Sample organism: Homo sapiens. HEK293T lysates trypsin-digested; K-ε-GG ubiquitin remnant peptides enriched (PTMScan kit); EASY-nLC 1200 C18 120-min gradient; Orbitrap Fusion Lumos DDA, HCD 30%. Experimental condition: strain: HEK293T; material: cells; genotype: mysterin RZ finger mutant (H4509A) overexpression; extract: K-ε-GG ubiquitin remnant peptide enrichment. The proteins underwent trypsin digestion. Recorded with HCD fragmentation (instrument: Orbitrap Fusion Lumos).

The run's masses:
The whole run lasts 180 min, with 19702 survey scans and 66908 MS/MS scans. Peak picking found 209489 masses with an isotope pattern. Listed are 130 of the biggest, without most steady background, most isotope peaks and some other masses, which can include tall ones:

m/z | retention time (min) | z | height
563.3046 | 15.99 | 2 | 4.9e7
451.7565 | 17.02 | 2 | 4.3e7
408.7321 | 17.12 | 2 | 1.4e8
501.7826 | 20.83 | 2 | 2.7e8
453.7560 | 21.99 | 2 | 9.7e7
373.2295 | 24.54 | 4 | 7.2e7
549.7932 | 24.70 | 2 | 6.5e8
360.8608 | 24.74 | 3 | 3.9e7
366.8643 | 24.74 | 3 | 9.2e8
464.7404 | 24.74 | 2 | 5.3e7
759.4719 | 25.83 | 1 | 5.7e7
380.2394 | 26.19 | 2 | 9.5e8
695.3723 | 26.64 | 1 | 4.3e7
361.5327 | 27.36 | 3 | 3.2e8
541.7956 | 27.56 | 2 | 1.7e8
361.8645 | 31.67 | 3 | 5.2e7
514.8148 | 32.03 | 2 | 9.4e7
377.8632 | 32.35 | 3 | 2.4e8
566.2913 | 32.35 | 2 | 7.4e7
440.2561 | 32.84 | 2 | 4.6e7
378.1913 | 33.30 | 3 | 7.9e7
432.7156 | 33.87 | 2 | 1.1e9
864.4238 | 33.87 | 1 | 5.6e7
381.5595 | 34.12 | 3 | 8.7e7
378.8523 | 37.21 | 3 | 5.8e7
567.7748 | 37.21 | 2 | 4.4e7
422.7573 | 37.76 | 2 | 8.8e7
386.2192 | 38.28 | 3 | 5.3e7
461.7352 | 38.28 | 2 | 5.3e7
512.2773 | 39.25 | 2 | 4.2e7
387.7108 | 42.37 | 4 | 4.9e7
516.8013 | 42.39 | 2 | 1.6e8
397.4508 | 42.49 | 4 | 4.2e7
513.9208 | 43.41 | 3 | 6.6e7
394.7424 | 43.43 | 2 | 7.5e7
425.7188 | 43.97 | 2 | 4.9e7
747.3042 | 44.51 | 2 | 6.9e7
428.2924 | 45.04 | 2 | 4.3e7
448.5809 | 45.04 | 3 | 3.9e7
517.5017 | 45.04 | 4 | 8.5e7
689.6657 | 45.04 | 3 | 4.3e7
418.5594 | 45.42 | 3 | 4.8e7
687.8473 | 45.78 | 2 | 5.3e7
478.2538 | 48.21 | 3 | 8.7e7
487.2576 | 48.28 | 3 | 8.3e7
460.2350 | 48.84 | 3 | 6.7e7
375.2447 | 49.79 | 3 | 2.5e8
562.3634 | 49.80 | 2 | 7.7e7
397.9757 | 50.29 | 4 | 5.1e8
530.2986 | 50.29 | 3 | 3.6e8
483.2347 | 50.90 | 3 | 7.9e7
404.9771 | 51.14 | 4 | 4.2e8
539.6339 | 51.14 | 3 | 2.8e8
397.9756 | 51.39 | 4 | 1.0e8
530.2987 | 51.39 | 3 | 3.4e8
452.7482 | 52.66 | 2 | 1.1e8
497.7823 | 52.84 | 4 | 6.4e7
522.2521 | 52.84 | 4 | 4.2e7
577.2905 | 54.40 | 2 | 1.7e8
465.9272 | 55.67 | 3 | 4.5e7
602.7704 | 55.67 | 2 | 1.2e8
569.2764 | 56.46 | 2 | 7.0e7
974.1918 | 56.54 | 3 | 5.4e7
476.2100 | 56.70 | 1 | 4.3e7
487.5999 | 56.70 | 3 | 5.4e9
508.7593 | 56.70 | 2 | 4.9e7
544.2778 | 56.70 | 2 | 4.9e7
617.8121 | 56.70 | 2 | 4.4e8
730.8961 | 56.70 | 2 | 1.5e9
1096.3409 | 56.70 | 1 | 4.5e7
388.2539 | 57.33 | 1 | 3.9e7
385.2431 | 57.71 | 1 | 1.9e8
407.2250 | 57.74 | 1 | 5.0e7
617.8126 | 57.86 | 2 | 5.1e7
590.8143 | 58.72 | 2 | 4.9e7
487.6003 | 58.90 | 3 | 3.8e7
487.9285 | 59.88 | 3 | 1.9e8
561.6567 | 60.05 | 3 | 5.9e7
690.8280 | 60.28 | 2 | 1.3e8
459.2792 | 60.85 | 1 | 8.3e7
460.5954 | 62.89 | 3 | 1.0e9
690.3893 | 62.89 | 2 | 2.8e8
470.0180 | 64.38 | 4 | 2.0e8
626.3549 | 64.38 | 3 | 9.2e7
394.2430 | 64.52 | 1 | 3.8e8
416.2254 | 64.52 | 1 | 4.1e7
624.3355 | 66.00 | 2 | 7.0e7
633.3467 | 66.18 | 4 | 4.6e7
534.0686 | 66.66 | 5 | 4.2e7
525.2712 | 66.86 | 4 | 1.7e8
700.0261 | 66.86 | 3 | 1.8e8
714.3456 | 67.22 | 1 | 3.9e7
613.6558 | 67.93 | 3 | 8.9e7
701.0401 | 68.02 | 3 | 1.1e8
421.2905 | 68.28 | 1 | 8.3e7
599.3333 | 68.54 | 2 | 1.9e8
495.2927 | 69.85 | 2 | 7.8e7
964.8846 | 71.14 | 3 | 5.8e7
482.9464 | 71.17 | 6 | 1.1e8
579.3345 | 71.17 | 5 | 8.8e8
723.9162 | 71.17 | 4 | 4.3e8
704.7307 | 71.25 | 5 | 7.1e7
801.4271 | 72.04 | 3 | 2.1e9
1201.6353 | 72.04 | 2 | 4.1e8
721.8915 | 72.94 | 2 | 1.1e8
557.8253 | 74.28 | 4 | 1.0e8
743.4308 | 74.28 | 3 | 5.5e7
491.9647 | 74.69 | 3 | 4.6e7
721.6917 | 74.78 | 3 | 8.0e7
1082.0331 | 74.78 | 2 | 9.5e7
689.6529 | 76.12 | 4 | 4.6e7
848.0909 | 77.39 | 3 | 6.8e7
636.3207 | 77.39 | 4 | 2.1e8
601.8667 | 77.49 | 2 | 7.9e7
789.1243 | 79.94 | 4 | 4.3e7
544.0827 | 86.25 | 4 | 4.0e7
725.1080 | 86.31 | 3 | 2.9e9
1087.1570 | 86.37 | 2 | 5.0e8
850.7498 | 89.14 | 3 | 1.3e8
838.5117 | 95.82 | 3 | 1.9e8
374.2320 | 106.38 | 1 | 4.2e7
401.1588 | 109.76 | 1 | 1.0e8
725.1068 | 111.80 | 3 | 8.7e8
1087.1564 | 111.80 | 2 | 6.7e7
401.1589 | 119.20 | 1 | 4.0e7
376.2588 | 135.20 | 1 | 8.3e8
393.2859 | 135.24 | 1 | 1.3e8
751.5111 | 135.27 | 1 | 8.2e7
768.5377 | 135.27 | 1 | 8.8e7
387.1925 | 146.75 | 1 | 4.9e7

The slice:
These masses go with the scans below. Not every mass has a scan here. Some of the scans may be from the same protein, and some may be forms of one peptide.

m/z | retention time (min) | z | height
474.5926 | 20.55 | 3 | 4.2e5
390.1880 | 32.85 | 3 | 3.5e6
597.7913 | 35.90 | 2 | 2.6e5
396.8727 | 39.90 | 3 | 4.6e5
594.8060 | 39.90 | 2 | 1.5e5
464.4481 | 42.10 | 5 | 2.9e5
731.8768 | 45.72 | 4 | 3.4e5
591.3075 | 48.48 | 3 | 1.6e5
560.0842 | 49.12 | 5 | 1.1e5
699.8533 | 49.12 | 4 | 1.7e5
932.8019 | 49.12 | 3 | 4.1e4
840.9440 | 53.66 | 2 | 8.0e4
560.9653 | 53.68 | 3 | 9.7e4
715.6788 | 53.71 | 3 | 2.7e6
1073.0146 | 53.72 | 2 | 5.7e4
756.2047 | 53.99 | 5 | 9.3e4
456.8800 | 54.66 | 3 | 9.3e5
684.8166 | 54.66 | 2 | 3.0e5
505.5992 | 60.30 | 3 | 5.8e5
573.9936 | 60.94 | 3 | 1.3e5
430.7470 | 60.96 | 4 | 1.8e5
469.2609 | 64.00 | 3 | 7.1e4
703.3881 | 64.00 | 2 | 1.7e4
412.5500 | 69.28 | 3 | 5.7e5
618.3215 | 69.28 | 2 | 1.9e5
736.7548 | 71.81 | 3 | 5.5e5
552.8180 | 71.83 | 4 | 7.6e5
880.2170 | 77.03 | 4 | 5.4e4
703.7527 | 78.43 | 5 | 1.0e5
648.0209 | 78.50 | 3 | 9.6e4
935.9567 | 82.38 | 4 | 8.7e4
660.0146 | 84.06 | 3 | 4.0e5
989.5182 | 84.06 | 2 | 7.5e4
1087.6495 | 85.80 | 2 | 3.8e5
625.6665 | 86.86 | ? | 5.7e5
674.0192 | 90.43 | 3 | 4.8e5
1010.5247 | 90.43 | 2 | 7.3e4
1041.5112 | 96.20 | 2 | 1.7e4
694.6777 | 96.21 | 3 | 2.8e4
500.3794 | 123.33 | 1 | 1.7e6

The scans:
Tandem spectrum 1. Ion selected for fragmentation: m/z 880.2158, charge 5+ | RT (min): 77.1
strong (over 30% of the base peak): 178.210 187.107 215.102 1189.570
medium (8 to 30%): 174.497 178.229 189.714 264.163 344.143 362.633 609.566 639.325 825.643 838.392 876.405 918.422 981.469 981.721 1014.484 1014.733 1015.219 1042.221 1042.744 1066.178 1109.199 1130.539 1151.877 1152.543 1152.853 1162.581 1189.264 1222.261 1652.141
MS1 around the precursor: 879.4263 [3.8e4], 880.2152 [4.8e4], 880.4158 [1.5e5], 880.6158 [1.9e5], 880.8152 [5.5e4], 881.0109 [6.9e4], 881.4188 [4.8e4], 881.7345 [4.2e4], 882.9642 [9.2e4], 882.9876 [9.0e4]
Top hit: DVEMGNSVIEENEMKKPYQLIAQDNETEKPIDSETK(gg)M
Confidence: 0.20
Runners-up: DVEMGNSVIEENEMKK(gg)PYQLIAQDNETEKPIDSETKM, probability 0.15; DVEMGNSVIEENEMK(gg)KPYQLIAQDNETEKPIDSETKM, probability 0.15; DVEMGNSVIEENEMKKPYQLIAQDNETEK(gg)PIDSETKM, probability 0.05
Same sequence; the site is what is uncertain.
Source protein: Excitatory amino acid transporter 1 (SLC1A3, P43003), if the peptide is right
Annotated peaks, assuming the first:
a2 187.107
b2 215.102
y19^2 1152.543
b3 344.143
y9 1162.581
y30^3 1222.261

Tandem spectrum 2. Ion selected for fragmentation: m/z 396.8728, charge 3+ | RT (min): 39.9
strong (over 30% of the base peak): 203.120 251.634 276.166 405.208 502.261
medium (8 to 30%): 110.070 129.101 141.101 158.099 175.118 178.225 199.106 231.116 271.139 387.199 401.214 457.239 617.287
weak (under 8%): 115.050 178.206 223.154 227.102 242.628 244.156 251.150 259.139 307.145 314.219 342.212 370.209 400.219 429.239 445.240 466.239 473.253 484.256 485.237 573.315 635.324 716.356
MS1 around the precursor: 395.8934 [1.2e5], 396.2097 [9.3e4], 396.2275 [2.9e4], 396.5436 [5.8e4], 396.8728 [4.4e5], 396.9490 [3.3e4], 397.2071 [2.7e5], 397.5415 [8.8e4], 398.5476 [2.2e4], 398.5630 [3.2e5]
Top hit: MVK(gg)VDPETR
Confidence: 0.99
Source protein: tRNA (34-2'-O)-methyltransferase regulator WDR6 (WDR6, Q9NNW5)
Annotated peaks:
y4 502.261
y2 276.166
a2 203.120
y4^2 251.634
y3 405.208
y1 175.118
internal K(gg)VD 457.239
y5 617.287
y3-18 387.199
b2 231.116
internal PE-28 199.106
y4-17 485.237
y4-18^2 242.628
b3 473.253
internal VK(gg)-28 314.219
y4-18 484.256
y2-17 259.139
y6 716.356
internal VK(gg) 342.212
internal PE 227.102

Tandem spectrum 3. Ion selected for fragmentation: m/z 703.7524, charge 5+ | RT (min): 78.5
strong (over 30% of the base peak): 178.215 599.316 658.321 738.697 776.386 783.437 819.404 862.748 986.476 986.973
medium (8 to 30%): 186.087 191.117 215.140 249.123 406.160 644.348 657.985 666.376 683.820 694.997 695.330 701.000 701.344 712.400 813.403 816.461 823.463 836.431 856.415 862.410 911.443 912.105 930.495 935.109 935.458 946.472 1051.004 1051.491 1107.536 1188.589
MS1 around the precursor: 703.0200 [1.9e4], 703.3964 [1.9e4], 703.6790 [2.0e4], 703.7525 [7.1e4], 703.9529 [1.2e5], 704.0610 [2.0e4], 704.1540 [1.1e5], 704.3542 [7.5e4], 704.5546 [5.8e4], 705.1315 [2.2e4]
Top hit: K(gg)ENIIAFEEIIEPYRLHEDDKEQDIADK
Confidence: 0.90
Source protein: Solute carrier family 12 member 2 (SLC12A2, P55011)
Annotated peaks:
y20^3 819.404
b4 599.316
y16^3 iso1 658.321
y16^2 iso1 986.973
b6 783.437
y16^2 986.476
y18^3 738.697
y19^3 776.386
y21^3 iso1 862.748
y18^2 1107.536
y16^3 657.985
b9 1188.589
y22^3 911.443
y14^2 856.415
y23^3 935.109
b5 712.400
y17^3 701.000
y17^2 1051.004
b7 930.495
y21^3 862.410
internal FEE 406.160

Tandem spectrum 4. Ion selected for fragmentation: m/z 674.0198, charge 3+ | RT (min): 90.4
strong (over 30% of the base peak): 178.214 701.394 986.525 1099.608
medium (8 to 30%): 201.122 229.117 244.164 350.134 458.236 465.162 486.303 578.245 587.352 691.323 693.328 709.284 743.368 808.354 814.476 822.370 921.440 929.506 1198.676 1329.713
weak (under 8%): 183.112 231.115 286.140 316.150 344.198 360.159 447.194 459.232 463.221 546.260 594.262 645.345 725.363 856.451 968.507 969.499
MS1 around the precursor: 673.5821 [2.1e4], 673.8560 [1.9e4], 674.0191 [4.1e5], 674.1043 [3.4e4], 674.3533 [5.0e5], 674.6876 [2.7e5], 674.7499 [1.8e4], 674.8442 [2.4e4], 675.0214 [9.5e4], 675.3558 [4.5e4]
Top hit: IDFSDIMVLGDINTK(gg)PK
Confidence: 0.99
Source protein: Solute carrier family 12 member 2 (SLC12A2, P55011)
Annotated peaks:
y8 986.525
y9 1099.608
y5 701.394
b2 229.117
a2 201.122
y2 244.164
b7 822.370
y10 1198.676
b5 578.245
y6 814.476
y11 1329.713
y7 929.506
b8 921.440
y4 587.352
y3 486.303
internal DFS 350.134
internal DFSD 465.162
b6 691.323
internal NTK(gg) 458.236
internal LGD 286.140
internal IMV 344.198
y8-17 969.499
internal SDI 316.150
b4 463.221
y8-18 968.507
internal DIM 360.159
internal MV 231.115

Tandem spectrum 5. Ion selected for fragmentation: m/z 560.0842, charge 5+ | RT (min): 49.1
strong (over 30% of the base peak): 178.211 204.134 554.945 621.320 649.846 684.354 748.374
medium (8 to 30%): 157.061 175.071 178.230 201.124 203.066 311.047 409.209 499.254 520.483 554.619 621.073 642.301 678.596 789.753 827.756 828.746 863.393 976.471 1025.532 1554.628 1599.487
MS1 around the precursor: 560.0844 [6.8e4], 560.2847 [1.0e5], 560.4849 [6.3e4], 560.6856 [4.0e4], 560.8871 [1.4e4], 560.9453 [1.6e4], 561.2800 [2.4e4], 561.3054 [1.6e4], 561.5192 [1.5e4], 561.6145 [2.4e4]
Top hit: SDLDTSKPLSEKPITHK(gg)VEEEDGK
Confidence: 0.55
Runners-up: SDLDTSKPLSEKPITHKVEEEDGK(gg), probability 0.05
Same sequence; the site is what is uncertain.
Source protein: Solute carrier family 12 member 2 (SLC12A2, P55011), if the peptide is right
Annotated peaks, assuming the first:
y12^2 748.374
y2 204.134
y17^2 1025.532
b2 203.066
y21^3 827.756
a2 175.071
y12^3 499.254

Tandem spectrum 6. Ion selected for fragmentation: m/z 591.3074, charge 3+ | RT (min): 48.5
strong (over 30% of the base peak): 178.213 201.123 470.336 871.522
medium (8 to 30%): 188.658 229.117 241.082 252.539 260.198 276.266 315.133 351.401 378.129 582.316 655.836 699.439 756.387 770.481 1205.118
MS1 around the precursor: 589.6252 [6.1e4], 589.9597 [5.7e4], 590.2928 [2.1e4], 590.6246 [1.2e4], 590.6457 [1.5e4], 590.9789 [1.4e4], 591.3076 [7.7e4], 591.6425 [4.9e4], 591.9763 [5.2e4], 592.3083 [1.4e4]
Top hit: VEEEDGK(gg)TATQPLLK
Confidence: 0.90
Source protein: Solute carrier family 12 member 2 (SLC12A2, P55011)
Annotated peaks:
a2 201.123
y8 871.522
y4 470.336
y7 770.481
b2 229.117
y6 699.439
y2 260.198

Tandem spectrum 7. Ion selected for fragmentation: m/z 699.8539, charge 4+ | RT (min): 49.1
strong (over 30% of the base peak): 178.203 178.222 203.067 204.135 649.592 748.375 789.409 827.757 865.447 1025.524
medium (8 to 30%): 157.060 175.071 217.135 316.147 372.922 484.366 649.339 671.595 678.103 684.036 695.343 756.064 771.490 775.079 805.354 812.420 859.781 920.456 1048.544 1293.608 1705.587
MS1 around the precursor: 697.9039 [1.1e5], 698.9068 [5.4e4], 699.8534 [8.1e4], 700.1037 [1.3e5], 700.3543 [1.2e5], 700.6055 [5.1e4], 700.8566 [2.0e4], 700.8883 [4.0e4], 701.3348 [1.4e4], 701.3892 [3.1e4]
Top hit: SDLDTSKPLSEKPITHK(gg)VEEEDGK
Confidence: 0.85
Source protein: Solute carrier family 12 member 2 (SLC12A2, P55011)
Annotated peaks:
y17^2 1025.524
y21^3 827.757
y22^3 865.447
y22^4 iso1 649.592
b2 203.067
y12^2 748.375
y20^3 789.409
y2 204.135
a2 175.071
y22^4 649.339
y7 805.354
parent-18^4 695.343
y15^2 920.456
y13^2 812.420
b3 316.147

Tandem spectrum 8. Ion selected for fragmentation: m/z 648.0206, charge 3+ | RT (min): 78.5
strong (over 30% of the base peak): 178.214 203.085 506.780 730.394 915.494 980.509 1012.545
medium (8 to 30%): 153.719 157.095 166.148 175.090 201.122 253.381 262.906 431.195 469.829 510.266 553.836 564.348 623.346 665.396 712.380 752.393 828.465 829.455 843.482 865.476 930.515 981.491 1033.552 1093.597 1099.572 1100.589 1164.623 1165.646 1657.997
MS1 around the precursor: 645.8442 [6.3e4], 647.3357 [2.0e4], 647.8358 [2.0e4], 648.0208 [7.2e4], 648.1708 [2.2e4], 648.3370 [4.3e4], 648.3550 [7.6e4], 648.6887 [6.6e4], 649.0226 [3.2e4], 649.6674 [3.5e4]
Top hit: MK(gg)SVGILSPSYTLLYR
Confidence: 0.90
Source protein: DENN domain-containing protein 11 (DENND11, A4D1U4)
Annotated peaks:
y8 1012.545
y7 915.494
b6 730.394
y8^2 506.780
y9 1099.572
y5 665.396
b8 930.515
y4 564.348
y6 828.465
b6-18 712.380
b7 843.482
internal LS 201.122

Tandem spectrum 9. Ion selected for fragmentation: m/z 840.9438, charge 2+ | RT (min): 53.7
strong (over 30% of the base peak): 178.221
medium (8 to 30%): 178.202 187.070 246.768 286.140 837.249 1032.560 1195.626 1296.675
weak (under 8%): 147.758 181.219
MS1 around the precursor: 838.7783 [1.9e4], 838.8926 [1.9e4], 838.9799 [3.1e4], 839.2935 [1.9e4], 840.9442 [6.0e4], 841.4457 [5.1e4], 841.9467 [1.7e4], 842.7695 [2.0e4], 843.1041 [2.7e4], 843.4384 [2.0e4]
Top hit: DAVVTYTAESK(gg)GVVK
Confidence: 0.85
Runners-up: DAVVTYTAESKGVVK(gg), probability 0.05
Same sequence; the site is what is uncertain.
Source protein: Solute carrier family 12 member 2 (SLC12A2, P55011)
Annotated peaks, assuming the first:
y11 1296.675
b3 286.140
y9 1032.560
b2 187.070
y10 1195.626

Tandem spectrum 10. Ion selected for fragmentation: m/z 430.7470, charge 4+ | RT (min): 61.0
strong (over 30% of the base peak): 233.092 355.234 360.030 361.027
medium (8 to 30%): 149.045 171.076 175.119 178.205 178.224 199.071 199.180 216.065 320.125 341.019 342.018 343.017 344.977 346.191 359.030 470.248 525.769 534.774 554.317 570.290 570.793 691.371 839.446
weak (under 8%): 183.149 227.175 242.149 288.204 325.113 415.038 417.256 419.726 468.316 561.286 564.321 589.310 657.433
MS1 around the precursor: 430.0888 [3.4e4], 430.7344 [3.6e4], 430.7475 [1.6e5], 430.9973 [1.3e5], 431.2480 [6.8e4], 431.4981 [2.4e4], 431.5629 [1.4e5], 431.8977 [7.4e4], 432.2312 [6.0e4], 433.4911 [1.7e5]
Top hit: ILQLLAETFHHK(gg)R
Confidence: 0.99
Source protein: tRNA (34-2'-O)-methyltransferase regulator WDR6 (WDR6, Q9NNW5)
Annotated peaks:
b3 355.234
y3 554.317
y8^2 iso1 570.793
y8^2 570.290
y4 691.371
y1 175.119
y4^2 346.191
a2 199.180
y7-18^2 525.769
y6^2 470.248
y7^2 534.774
y8-18^2 561.286
y5^2 419.726
y2 417.256
b2 227.175
b4 468.316

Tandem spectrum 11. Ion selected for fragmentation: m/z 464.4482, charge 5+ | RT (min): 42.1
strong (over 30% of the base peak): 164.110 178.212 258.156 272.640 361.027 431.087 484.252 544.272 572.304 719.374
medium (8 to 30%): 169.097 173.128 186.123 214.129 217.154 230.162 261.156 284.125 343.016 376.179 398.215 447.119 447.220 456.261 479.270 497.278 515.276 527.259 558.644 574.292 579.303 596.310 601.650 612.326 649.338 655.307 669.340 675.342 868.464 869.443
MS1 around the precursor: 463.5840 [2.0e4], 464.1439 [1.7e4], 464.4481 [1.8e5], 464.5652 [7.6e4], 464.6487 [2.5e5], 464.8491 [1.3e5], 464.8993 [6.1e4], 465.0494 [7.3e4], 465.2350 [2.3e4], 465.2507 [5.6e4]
Top hit: none found

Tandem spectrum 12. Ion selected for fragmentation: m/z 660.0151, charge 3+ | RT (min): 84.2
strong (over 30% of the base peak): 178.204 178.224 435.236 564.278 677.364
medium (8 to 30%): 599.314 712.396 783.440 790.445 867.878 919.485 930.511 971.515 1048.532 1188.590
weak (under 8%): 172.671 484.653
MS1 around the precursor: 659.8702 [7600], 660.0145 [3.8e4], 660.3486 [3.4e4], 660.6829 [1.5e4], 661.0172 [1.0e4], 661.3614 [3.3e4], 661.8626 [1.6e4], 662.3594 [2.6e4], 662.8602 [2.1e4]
Against scan 3, this peptide measures about 1536.70 Da lighter. Recurring here: that scan's b4, b5, b6, b7 and b9.
Top hit: K(gg)ENIIAFEEIIEPYR
Confidence: 0.99
Source protein: Solute carrier family 12 member 2 (SLC12A2, P55011)
Annotated peaks:
y5 677.364
y3 435.236
y4 564.278
b9 1188.590
b6 783.440
y6 790.445
b4 599.314
y7 919.485
b5 712.396
y8 1048.532
b7 930.511

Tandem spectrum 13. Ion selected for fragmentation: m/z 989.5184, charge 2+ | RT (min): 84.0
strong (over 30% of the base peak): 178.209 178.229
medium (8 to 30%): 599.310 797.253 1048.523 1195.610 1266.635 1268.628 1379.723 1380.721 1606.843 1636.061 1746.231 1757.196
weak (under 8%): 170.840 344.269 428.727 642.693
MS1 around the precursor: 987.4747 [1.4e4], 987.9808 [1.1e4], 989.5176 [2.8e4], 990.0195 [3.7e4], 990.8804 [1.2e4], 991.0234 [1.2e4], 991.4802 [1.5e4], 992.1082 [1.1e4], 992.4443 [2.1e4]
Top hit: K(gg)ENIIAFEEIIEPYR
Confidence: 0.90
Source protein: Solute carrier family 12 member 2 (SLC12A2, P55011)
Annotated peaks:
y11 iso1 1380.721
y10 1266.635
y11 1379.723
y9 1195.610
y8 1048.523
y13 1606.843
b4 599.310

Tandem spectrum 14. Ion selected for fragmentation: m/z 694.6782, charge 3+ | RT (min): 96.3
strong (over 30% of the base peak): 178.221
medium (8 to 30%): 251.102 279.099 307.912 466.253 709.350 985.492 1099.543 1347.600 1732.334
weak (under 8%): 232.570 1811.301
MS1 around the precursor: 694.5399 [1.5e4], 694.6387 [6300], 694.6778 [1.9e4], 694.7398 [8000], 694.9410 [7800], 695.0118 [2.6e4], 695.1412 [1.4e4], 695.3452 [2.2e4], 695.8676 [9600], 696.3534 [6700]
Top hit: DYVSK(gg)YINYIFNDSVK
Confidence: 0.90
Source protein: E3 ISG15--protein ligase HERC5 (HERC5, Q9UII4)
Annotated peaks:
a2 251.102
y6 709.350
y9 1099.543
b2 279.099
y8 985.492

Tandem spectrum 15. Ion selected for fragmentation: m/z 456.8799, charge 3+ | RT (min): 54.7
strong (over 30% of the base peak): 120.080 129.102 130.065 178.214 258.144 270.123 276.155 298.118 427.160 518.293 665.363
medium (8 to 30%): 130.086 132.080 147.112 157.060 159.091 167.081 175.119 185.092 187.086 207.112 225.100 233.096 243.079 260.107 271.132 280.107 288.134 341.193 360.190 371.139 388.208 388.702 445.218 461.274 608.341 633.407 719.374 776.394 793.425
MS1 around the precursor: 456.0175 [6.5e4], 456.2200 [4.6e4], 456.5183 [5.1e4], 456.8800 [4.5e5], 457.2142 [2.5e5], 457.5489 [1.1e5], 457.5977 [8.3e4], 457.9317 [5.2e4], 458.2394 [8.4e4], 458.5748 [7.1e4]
Top hit: EWEMQFK(gg)EK
Confidence: 0.99
Source protein: Membrane-associated progesterone receptor component 2 (PGRMC2, O15173)
Annotated peaks:
b2-18 298.118
y4 665.363
y3 518.293
imm(F) 120.080
b3-18 427.160
y2 276.155
y2-18 258.144
y1-18 129.102
y5-17 776.394
y5 793.425
y1-17 130.086
y1 147.112
y5-18^2 388.208
a2 288.134
internal MQ 260.107
imm(W) 159.091
y5-17^2 388.702

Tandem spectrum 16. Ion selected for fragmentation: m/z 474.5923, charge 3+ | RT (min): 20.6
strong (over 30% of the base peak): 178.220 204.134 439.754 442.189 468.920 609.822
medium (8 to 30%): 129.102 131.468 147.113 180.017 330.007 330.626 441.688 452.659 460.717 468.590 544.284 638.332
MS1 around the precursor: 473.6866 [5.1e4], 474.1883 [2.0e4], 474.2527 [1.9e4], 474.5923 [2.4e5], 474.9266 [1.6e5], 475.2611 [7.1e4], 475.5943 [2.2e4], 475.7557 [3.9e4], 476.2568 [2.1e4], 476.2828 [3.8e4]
Top hit: none found

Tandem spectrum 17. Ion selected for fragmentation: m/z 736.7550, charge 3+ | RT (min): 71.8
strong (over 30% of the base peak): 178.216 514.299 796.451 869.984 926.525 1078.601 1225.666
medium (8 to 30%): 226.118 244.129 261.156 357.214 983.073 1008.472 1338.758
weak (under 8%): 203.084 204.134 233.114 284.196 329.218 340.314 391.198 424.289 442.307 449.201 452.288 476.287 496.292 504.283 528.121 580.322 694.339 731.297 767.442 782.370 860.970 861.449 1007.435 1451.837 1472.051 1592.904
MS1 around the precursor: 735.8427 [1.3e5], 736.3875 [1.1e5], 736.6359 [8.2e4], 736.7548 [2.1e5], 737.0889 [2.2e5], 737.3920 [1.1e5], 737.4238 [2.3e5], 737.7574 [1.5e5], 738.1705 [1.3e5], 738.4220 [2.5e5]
Top hit: GSVLLFPSRPGLLK(gg)DPGVGGK
Confidence: 0.90
Source protein: tRNA (34-2'-O)-methyltransferase regulator WDR6 (WDR6, Q9NNW5)
Annotated peaks:
y16^2 869.984
y15^2 796.451
y6 514.299
y17^2 926.525
b3-18 226.118
b4 357.214
b3 244.129
y3 261.156
y18^2 983.073
a4 329.218
internal GLL 284.196
b5-18 452.288
y2 204.134

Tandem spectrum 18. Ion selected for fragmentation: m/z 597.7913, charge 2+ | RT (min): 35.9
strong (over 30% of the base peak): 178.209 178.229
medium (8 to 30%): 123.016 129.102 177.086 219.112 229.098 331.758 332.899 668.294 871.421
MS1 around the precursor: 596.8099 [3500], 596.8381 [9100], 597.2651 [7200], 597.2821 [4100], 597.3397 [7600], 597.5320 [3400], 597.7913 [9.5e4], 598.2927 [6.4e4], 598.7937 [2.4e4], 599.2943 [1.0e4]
Top hit: GKEDAGK(gg)AFAS
Confidence: 0.55
Source protein: Protein RER1 (RER1, O15258), if the peptide is right
Annotated peaks:
y2 177.086
b8 871.421

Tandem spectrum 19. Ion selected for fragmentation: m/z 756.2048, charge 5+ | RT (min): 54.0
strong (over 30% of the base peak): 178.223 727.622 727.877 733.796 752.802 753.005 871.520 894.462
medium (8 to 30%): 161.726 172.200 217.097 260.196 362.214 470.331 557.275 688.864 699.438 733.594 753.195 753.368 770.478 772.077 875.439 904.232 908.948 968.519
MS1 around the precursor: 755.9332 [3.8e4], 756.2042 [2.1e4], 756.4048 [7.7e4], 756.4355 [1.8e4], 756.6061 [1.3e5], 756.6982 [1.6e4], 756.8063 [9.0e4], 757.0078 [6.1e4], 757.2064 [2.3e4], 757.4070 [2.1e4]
Top hit: KSDLDTSKPLSEKPITHKVEEEDGK(gg)TATQPLLK
Confidence: 0.40
Runners-up: KSDLDTSKPLSEKPITHK(gg)VEEEDGKTATQPLLK, probability 0.10; KSDLDTSKPLSEK(gg)PITHKVEEEDGKTATQPLLK, probability 0.05
Same sequence; the site is what is uncertain.
Source protein: Solute carrier family 12 member 2 (SLC12A2, P55011), if the peptide is right
Annotated peaks, assuming the first:
y8 871.520
parent-17^5 iso1 753.005
parent-17^5 752.802
b8 875.439
y7 770.478
y6 699.438
y4 470.331
y2 260.196

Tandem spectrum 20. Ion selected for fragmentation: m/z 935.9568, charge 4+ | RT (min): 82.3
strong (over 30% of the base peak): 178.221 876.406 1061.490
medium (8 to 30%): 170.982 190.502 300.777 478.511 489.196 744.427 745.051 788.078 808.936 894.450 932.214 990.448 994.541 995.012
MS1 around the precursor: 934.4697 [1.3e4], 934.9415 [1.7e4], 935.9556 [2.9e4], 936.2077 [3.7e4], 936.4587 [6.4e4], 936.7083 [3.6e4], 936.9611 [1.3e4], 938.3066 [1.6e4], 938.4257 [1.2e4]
Top hit: LLRPSLAELHDELEK(gg)EPFEDGFANGEESTPTR
Confidence: 0.60
Source protein: Solute carrier family 12 member 2 (SLC12A2, P55011), if the peptide is right
Annotated peaks:
y8 876.406
y10 1061.490
y9 990.448
b14^2 808.936
b16^2 994.541
b13^2 744.427
internal PFED 489.196

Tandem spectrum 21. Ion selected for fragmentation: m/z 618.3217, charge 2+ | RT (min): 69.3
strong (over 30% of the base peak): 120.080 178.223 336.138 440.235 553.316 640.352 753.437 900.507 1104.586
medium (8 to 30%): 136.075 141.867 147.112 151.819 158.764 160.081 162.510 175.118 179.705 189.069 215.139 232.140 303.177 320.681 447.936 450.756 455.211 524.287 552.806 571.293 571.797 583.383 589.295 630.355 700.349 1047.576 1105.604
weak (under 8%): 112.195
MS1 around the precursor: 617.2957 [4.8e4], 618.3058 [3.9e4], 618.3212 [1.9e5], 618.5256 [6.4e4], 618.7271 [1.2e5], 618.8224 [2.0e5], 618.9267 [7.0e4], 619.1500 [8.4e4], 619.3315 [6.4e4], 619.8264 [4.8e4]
Top hit: MGFFLSLHQR
Confidence: 0.99
Source protein: Protein AAR2 homolog (AAR2, Q9Y312)
Annotated peaks:
y5 640.352
y6 753.437
imm(F) 120.080
y7 900.507
b3 336.138
y3 440.235
y4 553.316
y9 1104.586
y8^2 524.287
y9^2 552.806
y2 303.177
b2 189.069
y7^2 450.756
y8 1047.576
y5^2 320.681
y1 175.118

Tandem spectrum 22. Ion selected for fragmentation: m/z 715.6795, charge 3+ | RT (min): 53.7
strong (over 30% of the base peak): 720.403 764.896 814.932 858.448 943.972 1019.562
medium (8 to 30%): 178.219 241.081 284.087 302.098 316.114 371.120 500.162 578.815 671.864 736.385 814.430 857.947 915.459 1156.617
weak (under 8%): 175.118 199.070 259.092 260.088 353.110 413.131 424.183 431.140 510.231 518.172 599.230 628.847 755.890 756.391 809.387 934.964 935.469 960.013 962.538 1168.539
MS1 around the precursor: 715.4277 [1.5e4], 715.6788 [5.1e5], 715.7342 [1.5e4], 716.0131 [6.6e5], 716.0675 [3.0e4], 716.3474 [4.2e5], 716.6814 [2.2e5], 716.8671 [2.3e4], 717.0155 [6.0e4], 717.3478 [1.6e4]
Top hit: (ac)-SEGDSVGESVHGK(gg)PSVVYR
Confidence: 0.99
Source protein: Protein RER1 (RER1, O15258)
Annotated peaks:
y13^2 764.896
y15^2 iso1 858.448
y6 720.403
y17^2 943.972
y8 1019.562
y14^2 iso1 814.932
y15^2 857.947
y14^2 814.430
y9^2 578.815
b2-18 241.081
y9 1156.617
y16^2 915.459
y11^2 671.864
b5-18 500.162
internal EGD 302.098
y12^2 736.385
internal EGD-18 284.087
b3 316.114
y17-18^2 iso1 935.469
b5 518.172
y7 962.538
y13-18^2 iso1 756.391
b4-18 413.131
y17-18^2 934.964
b6-18 599.230
y13-18^2 755.890
b4 431.140
b2 259.092
y1 175.118
internal GDS 260.088

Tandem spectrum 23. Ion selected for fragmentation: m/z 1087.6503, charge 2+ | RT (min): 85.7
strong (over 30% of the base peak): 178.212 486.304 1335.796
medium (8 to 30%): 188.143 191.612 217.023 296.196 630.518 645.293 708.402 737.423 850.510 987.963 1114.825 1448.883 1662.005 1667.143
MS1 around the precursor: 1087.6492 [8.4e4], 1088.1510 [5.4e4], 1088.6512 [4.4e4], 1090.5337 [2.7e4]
Top hit: no peptide assigned

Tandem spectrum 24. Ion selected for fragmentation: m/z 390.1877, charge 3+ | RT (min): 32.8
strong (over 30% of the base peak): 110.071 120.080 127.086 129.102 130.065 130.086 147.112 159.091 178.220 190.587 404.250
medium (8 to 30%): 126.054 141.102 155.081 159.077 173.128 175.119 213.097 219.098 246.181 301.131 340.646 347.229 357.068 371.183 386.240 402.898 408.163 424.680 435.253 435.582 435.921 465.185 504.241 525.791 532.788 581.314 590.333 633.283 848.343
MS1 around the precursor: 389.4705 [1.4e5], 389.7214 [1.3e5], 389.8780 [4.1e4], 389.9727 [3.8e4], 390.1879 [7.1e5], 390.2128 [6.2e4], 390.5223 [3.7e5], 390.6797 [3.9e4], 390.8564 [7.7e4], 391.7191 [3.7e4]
Top hit: unassigned

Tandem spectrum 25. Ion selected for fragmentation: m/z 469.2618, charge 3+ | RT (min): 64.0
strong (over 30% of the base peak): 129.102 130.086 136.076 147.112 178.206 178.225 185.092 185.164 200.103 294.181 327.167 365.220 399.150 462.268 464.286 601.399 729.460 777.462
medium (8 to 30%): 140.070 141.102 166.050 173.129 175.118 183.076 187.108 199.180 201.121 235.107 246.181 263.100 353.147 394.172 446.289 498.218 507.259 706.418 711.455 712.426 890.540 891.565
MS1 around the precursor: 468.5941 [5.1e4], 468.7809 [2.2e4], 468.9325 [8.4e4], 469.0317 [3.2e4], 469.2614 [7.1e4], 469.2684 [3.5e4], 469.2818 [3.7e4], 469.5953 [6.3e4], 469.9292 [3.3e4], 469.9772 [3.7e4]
Top hit: ETADVIAK(gg)VAFK
Confidence: 0.99
Source protein: Trafficking protein particle complex subunit 3 (TRAPPC3, O43617)
Annotated peaks:
y6 777.462
y1-18 129.102
y1 147.112
b4-18 399.150
y4 464.286
y1-17 130.086
y3 365.220
y2 294.181
y5 706.418
y7 890.540
b5-18 498.218

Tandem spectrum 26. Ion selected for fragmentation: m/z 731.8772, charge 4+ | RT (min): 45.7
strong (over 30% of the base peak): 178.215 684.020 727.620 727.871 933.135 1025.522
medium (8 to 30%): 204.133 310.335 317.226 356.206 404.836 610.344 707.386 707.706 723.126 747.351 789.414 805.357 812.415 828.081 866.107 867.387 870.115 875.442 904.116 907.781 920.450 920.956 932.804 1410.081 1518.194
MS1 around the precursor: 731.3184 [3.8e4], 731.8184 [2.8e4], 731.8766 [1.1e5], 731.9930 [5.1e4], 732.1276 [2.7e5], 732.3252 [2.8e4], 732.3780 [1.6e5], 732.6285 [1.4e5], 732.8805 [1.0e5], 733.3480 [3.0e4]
Against scan 7, the neutral mass is about 128.09 Da heavier. The peaks in common include scan 7's y2, y7, y13^2, y15^2, y17^2 and y20^3.
Top hit: KSDLDTSKPLSEK(gg)PITHKVEEEDGK
Confidence: 0.65
Runners-up: KSDLDTSKPLSEKPITHK(gg)VEEEDGK, probability 0.25
Same sequence; the site is what is uncertain.
Source protein: Solute carrier family 12 member 2 (SLC12A2, P55011)
Annotated peaks, assuming the first:
parent-17^4 727.620
y24^3 iso1 933.135
y17^2 1025.522
parent-17^4 iso1 727.871
y17^3 684.020
y15^2 iso1 920.956
y2 204.133
b8 875.442
y20^3 789.414
y24^3 932.804
y15^2 920.450
y13^2 812.415
b18^3 707.386
b7 747.351
y7 805.357
b23^3 907.781

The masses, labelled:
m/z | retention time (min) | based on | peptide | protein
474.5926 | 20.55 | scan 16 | no label | -
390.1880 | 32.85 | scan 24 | no label | -
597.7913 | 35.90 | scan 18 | GKEDAGK(gg)AFAS (uncertain) | RER1, if the peptide is right
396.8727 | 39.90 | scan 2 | MVK(gg)VDPETR | WDR6
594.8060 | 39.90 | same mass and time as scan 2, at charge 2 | MVK(gg)VDPETR | WDR6
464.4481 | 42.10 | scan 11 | no label | -
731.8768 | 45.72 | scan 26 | KSDLDTSKPLSEK(gg)PITHKVEEEDGK (site uncertain) | SLC12A2
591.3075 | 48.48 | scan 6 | VEEEDGK(gg)TATQPLLK | SLC12A2
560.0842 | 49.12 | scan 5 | SDLDTSKPLSEKPITHK(gg)VEEEDGK (uncertain) | SLC12A2, if the peptide is right
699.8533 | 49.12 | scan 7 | SDLDTSKPLSEKPITHK(gg)VEEEDGK | SLC12A2
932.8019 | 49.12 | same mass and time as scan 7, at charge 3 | SDLDTSKPLSEKPITHK(gg)VEEEDGK | SLC12A2
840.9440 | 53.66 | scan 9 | DAVVTYTAESK(gg)GVVK (site uncertain) | SLC12A2
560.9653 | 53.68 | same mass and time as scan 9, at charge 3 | DAVVTYTAESK(gg)GVVK (site uncertain) | SLC12A2
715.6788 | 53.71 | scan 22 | (ac)-SEGDSVGESVHGK(gg)PSVVYR | RER1
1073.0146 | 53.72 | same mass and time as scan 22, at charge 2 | (ac)-SEGDSVGESVHGK(gg)PSVVYR | RER1
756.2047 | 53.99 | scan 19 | KSDLDTSKPLSEKPITHKVEEEDGK(gg)TATQPLLK (only a guess) | SLC12A2, if the peptide is right
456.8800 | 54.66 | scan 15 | EWEMQFK(gg)EK | PGRMC2
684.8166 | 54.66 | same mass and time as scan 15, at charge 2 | EWEMQFK(gg)EK | PGRMC2
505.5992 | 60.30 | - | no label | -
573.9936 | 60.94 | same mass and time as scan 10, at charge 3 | ILQLLAETFHHK(gg)R | WDR6
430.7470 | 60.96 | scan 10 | ILQLLAETFHHK(gg)R | WDR6
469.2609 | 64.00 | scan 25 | ETADVIAK(gg)VAFK | TRAPPC3
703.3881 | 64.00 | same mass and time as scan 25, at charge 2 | ETADVIAK(gg)VAFK | TRAPPC3
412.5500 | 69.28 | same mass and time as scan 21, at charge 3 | MGFFLSLHQR | AAR2
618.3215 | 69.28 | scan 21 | MGFFLSLHQR | AAR2
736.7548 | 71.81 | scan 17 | GSVLLFPSRPGLLK(gg)DPGVGGK | WDR6
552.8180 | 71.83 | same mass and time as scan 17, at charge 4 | GSVLLFPSRPGLLK(gg)DPGVGGK | WDR6
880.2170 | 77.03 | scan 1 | DVEMGNSVIEENEMKKPYQLIAQDNETEKPIDSETK(gg)M (only a guess) | SLC1A3, if the peptide is right
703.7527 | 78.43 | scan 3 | K(gg)ENIIAFEEIIEPYRLHEDDKEQDIADK | SLC12A2
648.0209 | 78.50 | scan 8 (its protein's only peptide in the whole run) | MK(gg)SVGILSPSYTLLYR | DENND11 (rests on one peptide)
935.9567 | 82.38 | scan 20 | LLRPSLAELHDELEK(gg)EPFEDGFANGEESTPTR (uncertain) | SLC12A2, if the peptide is right
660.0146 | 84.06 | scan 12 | K(gg)ENIIAFEEIIEPYR | SLC12A2
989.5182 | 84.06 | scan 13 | K(gg)ENIIAFEEIIEPYR | SLC12A2
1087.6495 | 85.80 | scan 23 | no label | -
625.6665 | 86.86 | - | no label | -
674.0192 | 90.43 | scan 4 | IDFSDIMVLGDINTK(gg)PK | SLC12A2
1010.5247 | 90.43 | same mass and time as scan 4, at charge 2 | IDFSDIMVLGDINTK(gg)PK | SLC12A2
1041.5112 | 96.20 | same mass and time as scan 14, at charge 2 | DYVSK(gg)YINYIFNDSVK | HERC5
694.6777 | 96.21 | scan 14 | DYVSK(gg)YINYIFNDSVK | HERC5
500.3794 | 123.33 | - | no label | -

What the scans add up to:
- Scans 2, 10 and 17: 3 peptides of tRNA (34-2'-O)-methyltransferase regulator WDR6 (WDR6, Q9NNW5). These scans cover residues 513-533, 853-861 and 899-911 of its 1121 residues.
- Scans 3, 4, 6, 7, 9, 12, 13 and 26: 7 peptides of Solute carrier family 12 member 2 (SLC12A2, P55011). These scans cover residues 270-284, 959-991 and 1081-1125 of its 1212 residues. Scans 5, 19 and 20 may belong here too.